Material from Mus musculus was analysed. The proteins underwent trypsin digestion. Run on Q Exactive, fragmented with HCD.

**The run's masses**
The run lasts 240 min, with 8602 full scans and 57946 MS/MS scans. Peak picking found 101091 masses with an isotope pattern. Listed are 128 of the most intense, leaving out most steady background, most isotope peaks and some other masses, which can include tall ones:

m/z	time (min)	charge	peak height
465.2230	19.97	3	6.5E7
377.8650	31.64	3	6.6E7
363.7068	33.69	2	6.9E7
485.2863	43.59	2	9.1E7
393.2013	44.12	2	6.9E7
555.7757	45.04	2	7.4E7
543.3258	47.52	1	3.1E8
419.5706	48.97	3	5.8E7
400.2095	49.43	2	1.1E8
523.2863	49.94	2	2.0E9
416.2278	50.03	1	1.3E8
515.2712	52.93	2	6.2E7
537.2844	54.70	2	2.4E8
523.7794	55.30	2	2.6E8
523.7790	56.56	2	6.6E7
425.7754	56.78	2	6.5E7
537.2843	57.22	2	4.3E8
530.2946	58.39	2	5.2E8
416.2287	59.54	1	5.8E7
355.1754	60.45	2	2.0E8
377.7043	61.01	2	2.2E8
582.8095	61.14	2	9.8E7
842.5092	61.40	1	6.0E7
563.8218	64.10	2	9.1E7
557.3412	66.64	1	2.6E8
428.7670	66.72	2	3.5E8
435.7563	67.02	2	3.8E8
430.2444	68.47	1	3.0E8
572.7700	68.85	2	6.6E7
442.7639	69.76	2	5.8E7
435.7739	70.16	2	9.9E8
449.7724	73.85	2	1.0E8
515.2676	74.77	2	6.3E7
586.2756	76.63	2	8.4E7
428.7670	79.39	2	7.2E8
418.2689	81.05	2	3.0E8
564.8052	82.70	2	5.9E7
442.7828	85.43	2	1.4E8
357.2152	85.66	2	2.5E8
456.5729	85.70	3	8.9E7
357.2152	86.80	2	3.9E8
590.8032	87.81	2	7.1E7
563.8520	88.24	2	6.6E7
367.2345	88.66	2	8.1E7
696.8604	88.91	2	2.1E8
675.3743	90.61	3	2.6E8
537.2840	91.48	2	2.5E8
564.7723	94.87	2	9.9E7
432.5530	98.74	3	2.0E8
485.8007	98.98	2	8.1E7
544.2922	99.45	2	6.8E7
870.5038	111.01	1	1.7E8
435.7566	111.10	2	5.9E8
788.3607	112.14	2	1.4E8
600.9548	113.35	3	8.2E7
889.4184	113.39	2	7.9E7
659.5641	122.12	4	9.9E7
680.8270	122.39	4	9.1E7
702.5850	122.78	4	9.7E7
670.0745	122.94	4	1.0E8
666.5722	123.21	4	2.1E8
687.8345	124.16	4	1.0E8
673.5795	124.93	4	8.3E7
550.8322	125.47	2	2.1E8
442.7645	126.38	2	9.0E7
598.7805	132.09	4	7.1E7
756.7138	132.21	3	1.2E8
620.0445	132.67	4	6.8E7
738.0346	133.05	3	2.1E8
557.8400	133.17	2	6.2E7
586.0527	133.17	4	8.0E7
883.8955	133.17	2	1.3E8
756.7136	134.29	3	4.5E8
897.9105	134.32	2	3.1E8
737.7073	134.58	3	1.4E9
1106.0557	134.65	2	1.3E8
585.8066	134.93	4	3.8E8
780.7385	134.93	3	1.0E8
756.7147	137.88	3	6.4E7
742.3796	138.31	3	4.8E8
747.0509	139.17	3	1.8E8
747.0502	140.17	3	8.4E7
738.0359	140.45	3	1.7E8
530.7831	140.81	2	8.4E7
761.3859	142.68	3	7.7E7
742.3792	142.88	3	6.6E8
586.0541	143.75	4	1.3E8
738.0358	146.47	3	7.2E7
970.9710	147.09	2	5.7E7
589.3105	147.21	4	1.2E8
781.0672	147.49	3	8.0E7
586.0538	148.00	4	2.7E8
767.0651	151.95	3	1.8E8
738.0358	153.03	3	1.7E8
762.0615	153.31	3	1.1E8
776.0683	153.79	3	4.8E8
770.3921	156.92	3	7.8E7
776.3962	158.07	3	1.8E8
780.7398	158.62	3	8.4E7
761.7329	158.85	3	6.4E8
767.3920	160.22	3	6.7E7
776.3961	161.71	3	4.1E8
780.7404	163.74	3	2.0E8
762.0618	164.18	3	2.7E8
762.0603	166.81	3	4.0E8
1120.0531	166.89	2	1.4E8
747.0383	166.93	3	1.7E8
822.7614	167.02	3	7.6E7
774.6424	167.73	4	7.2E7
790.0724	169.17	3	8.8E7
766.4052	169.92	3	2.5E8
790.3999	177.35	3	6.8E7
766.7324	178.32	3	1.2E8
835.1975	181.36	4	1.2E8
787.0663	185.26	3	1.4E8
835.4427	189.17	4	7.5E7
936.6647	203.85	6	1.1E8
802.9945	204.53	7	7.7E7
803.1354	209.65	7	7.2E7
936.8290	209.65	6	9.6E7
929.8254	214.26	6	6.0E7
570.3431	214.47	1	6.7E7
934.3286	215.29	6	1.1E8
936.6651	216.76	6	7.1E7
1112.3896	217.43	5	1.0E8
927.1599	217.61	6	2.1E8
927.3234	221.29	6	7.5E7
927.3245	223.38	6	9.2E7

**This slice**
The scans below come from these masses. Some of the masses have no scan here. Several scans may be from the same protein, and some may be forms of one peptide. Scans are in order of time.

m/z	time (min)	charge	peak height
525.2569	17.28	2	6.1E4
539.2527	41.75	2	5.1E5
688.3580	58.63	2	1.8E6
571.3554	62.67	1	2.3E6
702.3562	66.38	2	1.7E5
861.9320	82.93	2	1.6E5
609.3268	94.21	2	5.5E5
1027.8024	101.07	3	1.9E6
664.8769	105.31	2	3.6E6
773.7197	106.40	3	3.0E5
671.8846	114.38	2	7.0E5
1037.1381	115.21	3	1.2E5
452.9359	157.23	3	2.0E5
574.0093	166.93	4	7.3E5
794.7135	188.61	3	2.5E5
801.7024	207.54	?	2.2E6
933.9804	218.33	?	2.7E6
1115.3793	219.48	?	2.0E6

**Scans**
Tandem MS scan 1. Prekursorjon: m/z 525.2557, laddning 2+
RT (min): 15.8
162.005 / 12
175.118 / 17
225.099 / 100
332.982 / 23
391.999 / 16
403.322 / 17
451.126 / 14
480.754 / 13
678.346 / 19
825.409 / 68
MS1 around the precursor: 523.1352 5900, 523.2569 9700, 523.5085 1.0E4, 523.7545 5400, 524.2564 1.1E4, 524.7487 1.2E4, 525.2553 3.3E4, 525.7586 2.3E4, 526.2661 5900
Peaks accounted for: [(175.12, "y1 +R"), (678.35, "y6"), (825.41, "y7 +F"), (225.10, "b2 +SH")]
Best candidate: SHFESSTVR, probability 0.90

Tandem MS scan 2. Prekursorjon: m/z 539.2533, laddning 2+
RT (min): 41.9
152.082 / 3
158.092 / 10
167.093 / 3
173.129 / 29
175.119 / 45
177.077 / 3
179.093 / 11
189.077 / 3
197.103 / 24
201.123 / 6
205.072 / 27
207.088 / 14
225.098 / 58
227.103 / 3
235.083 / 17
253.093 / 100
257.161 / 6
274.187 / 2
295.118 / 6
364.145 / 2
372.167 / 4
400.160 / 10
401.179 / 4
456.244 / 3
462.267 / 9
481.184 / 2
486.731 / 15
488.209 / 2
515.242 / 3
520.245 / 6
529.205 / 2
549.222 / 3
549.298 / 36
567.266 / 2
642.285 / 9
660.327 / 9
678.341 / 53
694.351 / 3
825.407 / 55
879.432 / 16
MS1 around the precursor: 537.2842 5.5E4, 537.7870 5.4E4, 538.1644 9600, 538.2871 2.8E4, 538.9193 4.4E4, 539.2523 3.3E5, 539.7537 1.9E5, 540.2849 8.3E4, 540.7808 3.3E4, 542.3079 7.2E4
Compared with scan 1, the neutral mass is about 28.00 Da heavier. Recurring here: scan 1's y1, y6 and y7. Shifted by that mass: scan 1's b2 to 253.09.
Peaks accounted for: [(175.12, "y1 +R"), (274.19, "y2 +V"), (462.27, "y4 +ST"), (549.30, "y5 +S"), (678.34, "y6 +E"), (825.41, "y7 +F"), (253.09, "b2 +[Formyl]-SH"), (400.16, "b3 +F"), (529.21, "b4 +E"), (158.09, "y1-NH3"), (257.16, "y2-NH3"), (660.33, "y6-H2O"), (235.08, "b2-H2O"), (225.10, "a2"), (372.17, "a3"), (173.13, "int TV-CO"), (201.12, "int TV")]
Best candidate: [Formyl]-SHFESSTVR, probability 0.80 / S[Formyl]HFESSTVR, probability 0.05

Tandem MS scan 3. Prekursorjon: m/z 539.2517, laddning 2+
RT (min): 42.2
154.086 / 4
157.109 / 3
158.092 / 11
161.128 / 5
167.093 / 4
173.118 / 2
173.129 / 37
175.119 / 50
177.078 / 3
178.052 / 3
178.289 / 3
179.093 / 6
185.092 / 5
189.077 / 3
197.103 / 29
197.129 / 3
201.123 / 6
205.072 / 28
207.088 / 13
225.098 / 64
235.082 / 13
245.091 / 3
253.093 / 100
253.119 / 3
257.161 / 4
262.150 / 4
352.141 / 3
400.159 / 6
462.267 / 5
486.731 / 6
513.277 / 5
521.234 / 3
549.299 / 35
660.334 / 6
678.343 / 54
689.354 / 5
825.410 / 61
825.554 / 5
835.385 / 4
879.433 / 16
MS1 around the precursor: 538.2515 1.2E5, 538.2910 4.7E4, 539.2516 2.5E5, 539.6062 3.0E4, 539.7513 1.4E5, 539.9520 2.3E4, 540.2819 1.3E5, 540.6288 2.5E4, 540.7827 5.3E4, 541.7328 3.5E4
Compared with scan 1, this peptide measures about 27.99 Da heavier. The peaks in common include scan 1's y1, y6 and y7. Moved by the same mass: that scan's b2 to 253.09.
Peaks accounted for: [(175.12, "y1 +R"), (462.27, "y4 +STV"), (549.30, "y5 +S"), (678.34, "y6 +E"), (825.41, "y7 +F"), (253.09, "b2 +[Formyl]-SH"), (400.16, "b3 +F"), (352.14, "b6^2+ +ESS"), (157.11, "y1-H2O"), (158.09, "y1-NH3"), (257.16, "y2-NH3"), (660.33, "y6-H2O"), (235.08, "b2-H2O"), (225.10, "a2"), (173.13, "int TV-CO"), (201.12, "int TV")]
Best candidate: [Formyl]-SHFESSTVR, probability 0.80 / S[Formyl]HFESSTVR, probability 0.10

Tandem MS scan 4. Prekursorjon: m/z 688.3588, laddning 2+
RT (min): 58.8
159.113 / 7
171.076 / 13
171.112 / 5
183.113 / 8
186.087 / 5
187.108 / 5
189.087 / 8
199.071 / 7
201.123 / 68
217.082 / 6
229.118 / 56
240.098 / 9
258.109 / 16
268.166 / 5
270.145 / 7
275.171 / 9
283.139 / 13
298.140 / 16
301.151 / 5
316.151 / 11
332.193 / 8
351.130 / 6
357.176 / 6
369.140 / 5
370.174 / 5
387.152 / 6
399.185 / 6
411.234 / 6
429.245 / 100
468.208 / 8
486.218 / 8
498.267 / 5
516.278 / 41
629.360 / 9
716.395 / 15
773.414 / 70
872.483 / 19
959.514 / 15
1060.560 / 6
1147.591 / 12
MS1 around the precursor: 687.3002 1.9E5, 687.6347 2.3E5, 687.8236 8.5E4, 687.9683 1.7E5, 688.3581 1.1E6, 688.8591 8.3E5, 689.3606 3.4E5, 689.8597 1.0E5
Peaks accounted for: [(275.17, "y3 +GAK"), (332.19, "y4 +G"), (429.25, "y5 +P"), (516.28, "y6 +S"), (629.36, "y7 +I"), (716.40, "y8 +S"), (773.41, "y9 +G"), (872.48, "y10 +V"), (959.51, "y11 +S"), (1060.56, "y12 +T"), (1147.59, "y13 +S"), (229.12, "b2 +VE"), (316.15, "b3 +S"), (498.27, "y6-H2O"), (298.14, "b3-H2O"), (399.19, "b4-H2O"), (486.22, "b5-H2O"), (201.12, "a2"), (159.11, "int SV-CO"), (171.08, "int ST-H2O"), (186.09, "int GGA"), (187.11, "int SV"), (189.09, "int ST"), (199.07, "int ES-H2O"), (217.08, "int ES"), (283.14, "int PGGA")]
Best candidate: VESTSVGSISPGGAK, probability 0.99

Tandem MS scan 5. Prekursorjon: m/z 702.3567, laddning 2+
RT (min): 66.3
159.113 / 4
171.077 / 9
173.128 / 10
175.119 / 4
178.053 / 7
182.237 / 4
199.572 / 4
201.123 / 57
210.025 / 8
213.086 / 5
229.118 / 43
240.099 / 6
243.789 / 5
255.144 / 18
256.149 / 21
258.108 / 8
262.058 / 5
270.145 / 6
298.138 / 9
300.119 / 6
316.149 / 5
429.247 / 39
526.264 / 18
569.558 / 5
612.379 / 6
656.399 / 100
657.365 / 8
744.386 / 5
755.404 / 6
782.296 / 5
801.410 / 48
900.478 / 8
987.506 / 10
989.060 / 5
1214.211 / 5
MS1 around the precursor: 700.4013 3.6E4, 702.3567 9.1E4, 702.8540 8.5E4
Against scan 4, the neutral mass is about 28.00 Da heavier. Shared peaks include that scan's b2, b3 and y5. Moved by the same mass: that scan's y7 to 657.37, y8 to 744.39, y9 to 801.41, y10 to 900.48, y11 to 987.51.
Peaks accounted for: [(429.25, "y5"), (657.37, "y7 +IS[Formyl]"), (744.39, "y8 +S"), (801.41, "y9 +G"), (900.48, "y10 +V"), (987.51, "y11 +S"), (229.12, "b2 +VE"), (316.15, "b3 +S"), (526.26, "y6-H2O"), (298.14, "b3-H2O"), (201.12, "a2"), (213.09, "int S[Formyl]P")]
Best candidate: VESTSVGSIS[Formyl]PGGAK, probability 0.80 / VESTSVGS[Formyl]ISPGGAK, probability 0.10

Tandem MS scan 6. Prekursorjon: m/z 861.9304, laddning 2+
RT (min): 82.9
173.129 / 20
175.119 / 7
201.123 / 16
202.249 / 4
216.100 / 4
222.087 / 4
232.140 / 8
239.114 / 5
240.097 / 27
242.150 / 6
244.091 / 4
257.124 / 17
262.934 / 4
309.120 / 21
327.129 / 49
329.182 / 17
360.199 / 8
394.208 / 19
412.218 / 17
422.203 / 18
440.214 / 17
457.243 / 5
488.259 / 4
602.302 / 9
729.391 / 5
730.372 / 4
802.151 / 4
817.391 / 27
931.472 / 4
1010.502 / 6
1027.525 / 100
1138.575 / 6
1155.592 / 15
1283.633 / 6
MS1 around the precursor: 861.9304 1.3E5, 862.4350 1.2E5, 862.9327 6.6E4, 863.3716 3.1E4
Peaks accounted for: [(175.12, "y1 +R"), (232.14, "y2 +G"), (360.20, "y3 +Q"), (488.26, "y4 +Q"), (602.30, "y5 +N"), (817.39, "y7 +SQ"), (1027.53, "y9 +PL"), (1155.59, "y10 +Q"), (1283.63, "y11 +Q"), (240.10, "b2 +[Gln->pyro-Glu]-QQ"), (327.13, "b3 +S"), (440.21, "b4 +L"), (1010.50, "y9-NH3"), (222.09, "b2-H2O"), (309.12, "b3-H2O"), (422.20, "b4-H2O"), (412.22, "a4"), (173.13, "int SL-CO"), (201.12, "int SL"), (216.10, "int QS"), (242.15, "int LQ"), (257.12, "int QQ"), (329.18, "int QSL"), (457.24, "int QSLQ")]
Best candidate: [Gln->pyro-Glu]-QQSLQQPLSQNQQGR, probability 0.99

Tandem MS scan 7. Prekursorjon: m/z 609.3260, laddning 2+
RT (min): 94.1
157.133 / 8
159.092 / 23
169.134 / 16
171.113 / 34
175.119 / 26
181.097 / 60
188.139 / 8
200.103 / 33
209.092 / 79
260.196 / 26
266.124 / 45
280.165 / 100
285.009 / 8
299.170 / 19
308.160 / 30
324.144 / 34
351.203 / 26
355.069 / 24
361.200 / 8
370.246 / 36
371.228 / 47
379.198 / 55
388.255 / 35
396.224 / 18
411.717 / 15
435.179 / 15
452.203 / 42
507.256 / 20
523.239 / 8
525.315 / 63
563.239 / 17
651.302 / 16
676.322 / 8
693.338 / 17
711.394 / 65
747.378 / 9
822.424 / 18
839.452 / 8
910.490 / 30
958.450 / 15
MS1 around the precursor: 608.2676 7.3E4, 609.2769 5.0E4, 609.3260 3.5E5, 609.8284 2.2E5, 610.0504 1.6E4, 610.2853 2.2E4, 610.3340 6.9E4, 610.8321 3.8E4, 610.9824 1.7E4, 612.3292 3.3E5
Peaks accounted for: [(260.20, "y2 +LK"), (388.26, "y3 +Q"), (525.32, "y4 +H"), (711.39, "y5 +W"), (839.45, "y6 +Q"), (910.49, "y7 +A"), (209.09, "b2 +[Gln->pyro-Glu]-QP"), (308.16, "b3 +V"), (379.20, "b4 +A"), (507.26, "b5 +Q"), (693.34, "b6 +W"), (958.45, "b8 +HQ"), (370.25, "y3-H2O"), (371.23, "y3-NH3"), (822.42, "y6-NH3"), (411.72, "y6-NH3^2+"), (181.10, "a2"), (280.17, "a3"), (351.20, "a4"), (171.11, "int VA"), (200.10, "int AQ"), (266.12, "int HQ"), (299.17, "int VAQ"), (324.14, "int WH"), (396.22, "int PVAQ"), (452.20, "int QWH"), (523.24, "int AQWH"), (159.09, "W immonium")]
Best candidate: [Gln->pyro-Glu]-QPVAQWHQLK, probability 0.99

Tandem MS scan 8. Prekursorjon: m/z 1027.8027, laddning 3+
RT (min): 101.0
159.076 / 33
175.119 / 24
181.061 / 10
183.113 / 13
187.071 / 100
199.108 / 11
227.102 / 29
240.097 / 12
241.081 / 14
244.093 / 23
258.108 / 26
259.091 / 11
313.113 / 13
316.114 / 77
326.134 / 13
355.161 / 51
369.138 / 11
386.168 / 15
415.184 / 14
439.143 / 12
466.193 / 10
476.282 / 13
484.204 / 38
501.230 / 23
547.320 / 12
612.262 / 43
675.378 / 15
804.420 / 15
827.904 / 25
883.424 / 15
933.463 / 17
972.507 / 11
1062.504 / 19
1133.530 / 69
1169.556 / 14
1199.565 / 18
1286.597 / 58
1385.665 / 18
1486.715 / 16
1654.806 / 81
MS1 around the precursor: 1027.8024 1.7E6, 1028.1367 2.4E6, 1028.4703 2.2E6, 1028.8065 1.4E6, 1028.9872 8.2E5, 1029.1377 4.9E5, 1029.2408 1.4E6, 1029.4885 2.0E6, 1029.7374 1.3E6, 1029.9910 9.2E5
Peaks accounted for: [(175.12, "y1 +R"), (476.28, "y4 +STI"), (547.32, "y5 +A"), (675.38, "y6 +Q"), (804.42, "y7 +E"), (933.46, "y8 +E"), (1062.50, "y9 +E"), (1199.57, "y10 +H"), (1286.60, "y11 +S"), (1385.67, "y12 +V"), (1486.72, "y13 +T"), (1654.81, "y15 +PA"), (827.90, "y15^2+"), (1133.53, "y20^2+"), (187.07, "b2 +GE"), (316.11, "b3 +E"), (415.18, "b4 +V"), (883.42, "y16-NH3^2+"), (159.08, "a2"), (199.11, "int PE-CO"), (227.10, "int PE"), (240.10, "int EQ-H2O"), (241.08, "int EE-H2O"), (244.09, "int DQ"), (258.11, "int EQ"), (259.09, "int EE"), (355.16, "int PEQ"), (386.17, "int QEQ"), (484.20, "int PEQE"), (612.26, "int PEQEQ")]
Best candidate: GEEVDQSAPEQEQPATVSHEEEQASTIR, probability 0.99

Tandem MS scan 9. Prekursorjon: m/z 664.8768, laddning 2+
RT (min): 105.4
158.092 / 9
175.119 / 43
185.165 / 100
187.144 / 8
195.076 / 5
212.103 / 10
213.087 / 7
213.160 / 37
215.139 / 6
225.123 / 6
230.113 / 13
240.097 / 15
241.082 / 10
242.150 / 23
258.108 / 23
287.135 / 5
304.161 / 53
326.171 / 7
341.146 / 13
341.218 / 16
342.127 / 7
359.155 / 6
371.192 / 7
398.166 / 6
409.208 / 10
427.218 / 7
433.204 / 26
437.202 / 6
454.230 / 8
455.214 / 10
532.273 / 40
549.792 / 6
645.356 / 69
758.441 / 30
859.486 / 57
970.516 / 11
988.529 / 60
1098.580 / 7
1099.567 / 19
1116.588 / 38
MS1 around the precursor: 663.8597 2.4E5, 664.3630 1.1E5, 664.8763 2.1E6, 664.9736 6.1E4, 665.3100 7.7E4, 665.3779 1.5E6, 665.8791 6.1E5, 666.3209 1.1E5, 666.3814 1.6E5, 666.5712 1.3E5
Peaks accounted for: [(175.12, "y1 +R"), (304.16, "y2 +E"), (433.20, "y3 +E"), (532.27, "y4 +V"), (645.36, "y5 +L"), (758.44, "y6 +I"), (859.49, "y7 +T"), (988.53, "y8 +E"), (1116.59, "y9 +Q"), (213.16, "b2 +VL"), (341.22, "b3 +Q"), (158.09, "y1-NH3"), (287.14, "y2-NH3"), (970.52, "y8-H2O"), (1098.58, "y9-H2O"), (1099.57, "y9-NH3"), (549.79, "y9-H2O^2+"), (185.17, "a2"), (187.14, "int TI-CO"), (215.14, "int TI"), (230.11, "int QE-CO"), (240.10, "int QE-H2O"), (242.15, "int LQ"), (258.11, "int QE"), (341.15, "int QET-H2O"), (359.16, "int QET"), (371.19, "int LQE")]
Best candidate: VLQETILVEER, probability 0.99

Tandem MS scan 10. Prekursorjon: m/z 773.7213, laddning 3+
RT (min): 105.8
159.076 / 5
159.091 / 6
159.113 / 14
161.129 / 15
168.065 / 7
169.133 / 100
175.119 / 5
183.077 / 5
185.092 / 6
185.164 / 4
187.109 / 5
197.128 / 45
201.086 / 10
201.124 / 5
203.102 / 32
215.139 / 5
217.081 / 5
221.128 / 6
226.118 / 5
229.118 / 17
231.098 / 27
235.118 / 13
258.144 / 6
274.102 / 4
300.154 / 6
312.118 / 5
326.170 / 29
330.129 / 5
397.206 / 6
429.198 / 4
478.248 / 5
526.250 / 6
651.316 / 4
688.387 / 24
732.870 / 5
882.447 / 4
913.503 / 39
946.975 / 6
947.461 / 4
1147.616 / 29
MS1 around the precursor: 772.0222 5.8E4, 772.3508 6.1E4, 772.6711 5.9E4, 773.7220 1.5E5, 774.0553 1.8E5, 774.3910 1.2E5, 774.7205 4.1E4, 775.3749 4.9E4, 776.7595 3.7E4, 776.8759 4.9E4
Peaks accounted for: [(478.25, "y4"), (688.39, "y6 +PL"), (913.50, "y8 +PQ"), (1147.62, "y10 +PH"), (732.87, "y13^2+ +EST"), (882.45, "y16^2+ +AEV"), (946.98, "y17^2+ +E"), (231.10, "b2 +TE"), (187.11, "y3-H2O^2+"), (203.10, "a2"), (300.15, "a3"), (312.12, "int EAE-H2O"), (326.17, "int EPV"), (330.13, "int EAE"), (397.21, "int PVEA"), (429.20, "int VEAE"), (526.25, "int PVEAE")]
Best candidate: TEPVEAEVESTPHPQPLSTE[Methyl]K, probability 0.20 / TEPVEAEVESTPHPQPLSTEK[Methyl], probability 0.15

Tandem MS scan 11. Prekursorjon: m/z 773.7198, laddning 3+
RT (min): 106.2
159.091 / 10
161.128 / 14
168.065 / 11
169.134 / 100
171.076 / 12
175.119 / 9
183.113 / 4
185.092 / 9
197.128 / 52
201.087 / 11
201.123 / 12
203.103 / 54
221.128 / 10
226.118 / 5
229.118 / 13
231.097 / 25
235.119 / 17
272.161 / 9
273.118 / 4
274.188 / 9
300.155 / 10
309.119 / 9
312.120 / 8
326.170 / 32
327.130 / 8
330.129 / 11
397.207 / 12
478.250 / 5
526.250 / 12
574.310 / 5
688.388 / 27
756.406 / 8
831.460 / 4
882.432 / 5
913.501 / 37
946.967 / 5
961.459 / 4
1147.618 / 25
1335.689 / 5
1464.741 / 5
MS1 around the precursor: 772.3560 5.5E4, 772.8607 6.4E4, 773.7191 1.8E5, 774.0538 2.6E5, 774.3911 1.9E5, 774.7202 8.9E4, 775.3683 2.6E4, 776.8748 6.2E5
Peaks accounted for: [(478.25, "y4"), (688.39, "y6 +PL"), (913.50, "y8 +PQ"), (1147.62, "y10 +PH"), (574.31, "y10^2+"), (1335.69, "y12 +ST"), (1464.74, "y13 +E"), (882.43, "y16^2+ +AEV"), (946.97, "y17^2+ +E"), (231.10, "b2 +TE"), (272.16, "y2-H2O"), (203.10, "a2"), (300.16, "a3"), (312.12, "int EAE-H2O"), (326.17, "int EPV"), (330.13, "int EAE"), (397.21, "int PVEA"), (526.25, "int PVEAE")]
Best candidate: TEPVEAEVESTPHPQPLSTE[Methyl]K, probability 0.20 / TEPVEAEVESTPHPQPLSTEK[Methyl], probability 0.20

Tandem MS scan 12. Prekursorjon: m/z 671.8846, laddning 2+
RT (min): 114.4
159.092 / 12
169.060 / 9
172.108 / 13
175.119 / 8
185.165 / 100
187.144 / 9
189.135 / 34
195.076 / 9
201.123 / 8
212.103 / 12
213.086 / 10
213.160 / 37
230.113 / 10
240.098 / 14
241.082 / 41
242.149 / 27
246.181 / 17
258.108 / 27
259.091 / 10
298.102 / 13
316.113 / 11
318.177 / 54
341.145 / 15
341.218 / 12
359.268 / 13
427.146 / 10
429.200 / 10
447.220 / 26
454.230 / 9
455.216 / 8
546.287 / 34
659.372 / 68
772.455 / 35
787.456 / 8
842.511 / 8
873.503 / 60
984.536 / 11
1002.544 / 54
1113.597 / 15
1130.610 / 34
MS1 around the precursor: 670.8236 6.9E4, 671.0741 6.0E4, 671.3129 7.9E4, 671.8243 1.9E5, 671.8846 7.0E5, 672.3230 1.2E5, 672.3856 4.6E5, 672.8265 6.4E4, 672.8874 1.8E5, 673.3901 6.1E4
Against scan 9, this peptide measures about 14.02 Da heavier. Recurring here: that scan's b2 and b3. Moved by the same mass: that scan's y1 to 189.14, y2 to 318.18, y3 to 447.22, y4 to 546.29, y5 to 659.37.
Peaks accounted for: [(189.14, "y1 +R[Methyl]"), (318.18, "y2 +E"), (447.22, "y3 +E"), (546.29, "y4 +V"), (659.37, "y5 +L"), (772.46, "y6 +I"), (873.50, "y7 +T"), (1002.54, "y8 +E"), (1130.61, "y9 +Q"), (213.16, "b2 +VL"), (341.22, "b3 +Q"), (172.11, "y1-NH3"), (984.54, "y8-H2O"), (185.17, "a2"), (230.11, "int QE-CO"), (240.10, "int QE-H2O"), (241.08, "int EE-H2O"), (242.15, "int LQ"), (258.11, "int QE"), (259.09, "int EE")]
Best candidate: VLQETILVEER[Methyl], probability 0.65 / VLQETILVEE[Methyl]R, probability 0.25

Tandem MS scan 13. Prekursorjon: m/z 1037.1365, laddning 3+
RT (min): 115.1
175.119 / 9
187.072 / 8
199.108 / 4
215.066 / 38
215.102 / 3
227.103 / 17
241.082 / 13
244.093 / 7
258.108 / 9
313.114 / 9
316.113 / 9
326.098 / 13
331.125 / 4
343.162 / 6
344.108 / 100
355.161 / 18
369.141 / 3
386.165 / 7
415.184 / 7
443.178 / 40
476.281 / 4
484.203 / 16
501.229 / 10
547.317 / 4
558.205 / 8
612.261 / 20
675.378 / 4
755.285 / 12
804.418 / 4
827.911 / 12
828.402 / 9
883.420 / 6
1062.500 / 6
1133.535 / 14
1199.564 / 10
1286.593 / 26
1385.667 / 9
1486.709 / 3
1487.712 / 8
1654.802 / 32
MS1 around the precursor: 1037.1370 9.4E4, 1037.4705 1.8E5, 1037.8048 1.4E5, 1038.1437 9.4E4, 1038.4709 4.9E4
Against scan 8, the neutral mass is about 28.00 Da heavier. Shared peaks include that scan's y9, y10, y11, y12, y13, y15, y15^2+ and y20^2+. Moved by the same mass: scan 8's b2 to 215.07, b3 to 344.11, b4 to 443.18.
Peaks accounted for: [(175.12, "y1 +R"), (476.28, "y4 +STI"), (547.32, "y5 +A"), (675.38, "y6 +Q"), (804.42, "y7 +E"), (1062.50, "y9 +EE"), (1199.56, "y10 +H"), (1286.59, "y11 +S"), (1385.67, "y12 +V"), (1486.71, "y13 +T"), (1654.80, "y15 +PA"), (827.91, "y15^2+"), (1133.54, "y20^2+"), (215.07, "b2 +[Formyl]-GE"), (344.11, "b3 +E"), (443.18, "b4 +V"), (558.21, "b5 +D"), (883.42, "y16-NH3^2+"), (326.10, "b3-H2O"), (755.29, "b7-H2O"), (187.07, "a2"), (316.11, "a3"), (415.18, "a4"), (199.11, "int PE-CO"), (215.10, "int VD"), (227.10, "int PE"), (244.09, "int DQ"), (258.11, "int EQ"), (313.11, "int DQS-H2O"), (331.13, "int DQS"), (343.16, "int VDQ"), (355.16, "int PEQ"), (386.17, "int QEQ"), (484.20, "int PEQE"), (612.26, "int PEQEQ")]
Best candidate: [Formyl]-GEEVDQSAPEQEQPATVSHEEEQASTIR, probability 0.90

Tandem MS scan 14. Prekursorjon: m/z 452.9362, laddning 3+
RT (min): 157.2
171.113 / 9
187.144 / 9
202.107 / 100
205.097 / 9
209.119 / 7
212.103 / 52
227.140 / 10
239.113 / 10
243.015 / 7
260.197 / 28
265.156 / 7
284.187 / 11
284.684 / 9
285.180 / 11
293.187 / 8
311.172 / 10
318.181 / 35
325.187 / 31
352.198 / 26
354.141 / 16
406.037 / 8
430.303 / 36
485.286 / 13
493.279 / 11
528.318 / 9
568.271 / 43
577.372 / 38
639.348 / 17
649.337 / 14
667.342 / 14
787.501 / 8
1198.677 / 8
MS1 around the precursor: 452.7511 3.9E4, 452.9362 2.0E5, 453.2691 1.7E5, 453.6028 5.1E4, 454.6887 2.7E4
Peaks accounted for: [(260.20, "y2 +LK"), (187.14, "y3^2+ +L"), (430.30, "y4 +G"), (577.37, "y5 +F"), (352.20, "b3 +TIH"), (568.27, "b5 +TD"), (667.34, "b6 +V"), (649.34, "b6-H2O"), (639.35, "a6"), (318.18, "int LFG"), (354.14, "int HTD")]
Best candidate: TIHTDVLFGLLK, probability 0.99

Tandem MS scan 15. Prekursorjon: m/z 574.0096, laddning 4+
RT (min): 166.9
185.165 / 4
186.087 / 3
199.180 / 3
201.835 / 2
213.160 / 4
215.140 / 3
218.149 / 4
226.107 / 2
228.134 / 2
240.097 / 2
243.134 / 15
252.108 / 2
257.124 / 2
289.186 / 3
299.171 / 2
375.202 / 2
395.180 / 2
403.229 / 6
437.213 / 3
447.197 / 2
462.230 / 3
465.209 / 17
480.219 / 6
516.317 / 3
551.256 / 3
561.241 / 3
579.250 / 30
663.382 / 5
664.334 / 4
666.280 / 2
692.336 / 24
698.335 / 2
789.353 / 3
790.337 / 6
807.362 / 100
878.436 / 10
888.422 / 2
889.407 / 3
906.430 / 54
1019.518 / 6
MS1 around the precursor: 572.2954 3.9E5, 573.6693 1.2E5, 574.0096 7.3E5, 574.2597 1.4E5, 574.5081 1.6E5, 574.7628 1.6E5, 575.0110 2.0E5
Peaks accounted for: none
Best candidate: no reliable match

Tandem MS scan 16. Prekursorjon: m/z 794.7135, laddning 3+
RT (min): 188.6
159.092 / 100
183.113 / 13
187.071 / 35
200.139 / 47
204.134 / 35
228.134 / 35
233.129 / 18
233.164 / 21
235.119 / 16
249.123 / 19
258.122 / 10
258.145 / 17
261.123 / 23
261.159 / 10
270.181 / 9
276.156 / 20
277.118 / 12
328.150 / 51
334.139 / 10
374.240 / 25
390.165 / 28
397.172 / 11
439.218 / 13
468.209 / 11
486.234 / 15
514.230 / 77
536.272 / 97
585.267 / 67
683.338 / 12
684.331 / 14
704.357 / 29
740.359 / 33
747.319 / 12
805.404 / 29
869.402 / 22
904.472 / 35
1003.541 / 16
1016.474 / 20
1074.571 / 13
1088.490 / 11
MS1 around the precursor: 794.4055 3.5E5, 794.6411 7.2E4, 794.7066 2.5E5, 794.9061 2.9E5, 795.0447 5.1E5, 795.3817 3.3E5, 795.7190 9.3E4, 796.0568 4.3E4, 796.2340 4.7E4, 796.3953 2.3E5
Peaks accounted for: [(276.16, "y2 +EK"), (439.22, "y3 +Y"), (536.27, "y4 +P"), (683.34, "y5 +F"), (740.36, "y6 +G"), (869.40, "y7 +E"), (1016.47, "y8 +F"), (228.13, "b2 +NL"), (258.15, "y2-H2O"), (1088.49, "b9-H2O"), (200.14, "a2"), (334.14, "int FEG"), (390.17, "int PYE"), (159.09, "W immonium")]
Best candidate: NLNPHWNETFLFEGFPYEK, probability 0.90

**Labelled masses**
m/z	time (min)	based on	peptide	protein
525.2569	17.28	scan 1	SHFESSTVR	Epb41l3
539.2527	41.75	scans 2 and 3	[Formyl]-SHFESSTVR (site uncertain)	Epb41l3
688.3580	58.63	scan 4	VESTSVGSISPGGAK	Epb41l3
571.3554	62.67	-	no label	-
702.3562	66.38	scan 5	VESTSVGSIS[Formyl]PGGAK (site uncertain)	Epb41l3
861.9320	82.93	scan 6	[Gln->pyro-Glu]-QQSLQQPLSQNQQGR	Syt7
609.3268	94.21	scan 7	[Gln->pyro-Glu]-QPVAQWHQLK	Syt7
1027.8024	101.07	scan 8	GEEVDQSAPEQEQPATVSHEEEQASTIR	Epb41l3
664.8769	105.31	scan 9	VLQETILVEER	Epb41l3
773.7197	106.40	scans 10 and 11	TEPVEAEVESTPHPQPLSTE[Methyl]K (only a guess)	Epb41l3, if the peptide is right
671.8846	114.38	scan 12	VLQETILVEER[Methyl] (site uncertain)	Epb41l3
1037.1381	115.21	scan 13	[Formyl]-GEEVDQSAPEQEQPATVSHEEEQASTIR	Epb41l3
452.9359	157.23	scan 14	TIHTDVLFGLLK	Dhx8
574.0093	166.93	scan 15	no label	-
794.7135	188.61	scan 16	NLNPHWNETFLFEGFPYEK	Syt7
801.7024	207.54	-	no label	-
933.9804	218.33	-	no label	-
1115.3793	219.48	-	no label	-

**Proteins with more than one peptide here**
- Scans 1, 2, 3, 4, 5, 8, 9, 12 and 13: 4 peptides of Band 4.1-like protein 3 (Epb41l3, Q9WV92). These scans cover residues 690-700, 750-777 and 786-809 of its 929 residues. Scans 10 and 11 may belong here too.
- Scans 6, 7 and 16: 3 peptides of Synaptotagmin-7 (Syt7, A0A498WGM0). These scans cover residues 225-239, 479-497 and 677-686 of its 687 residues.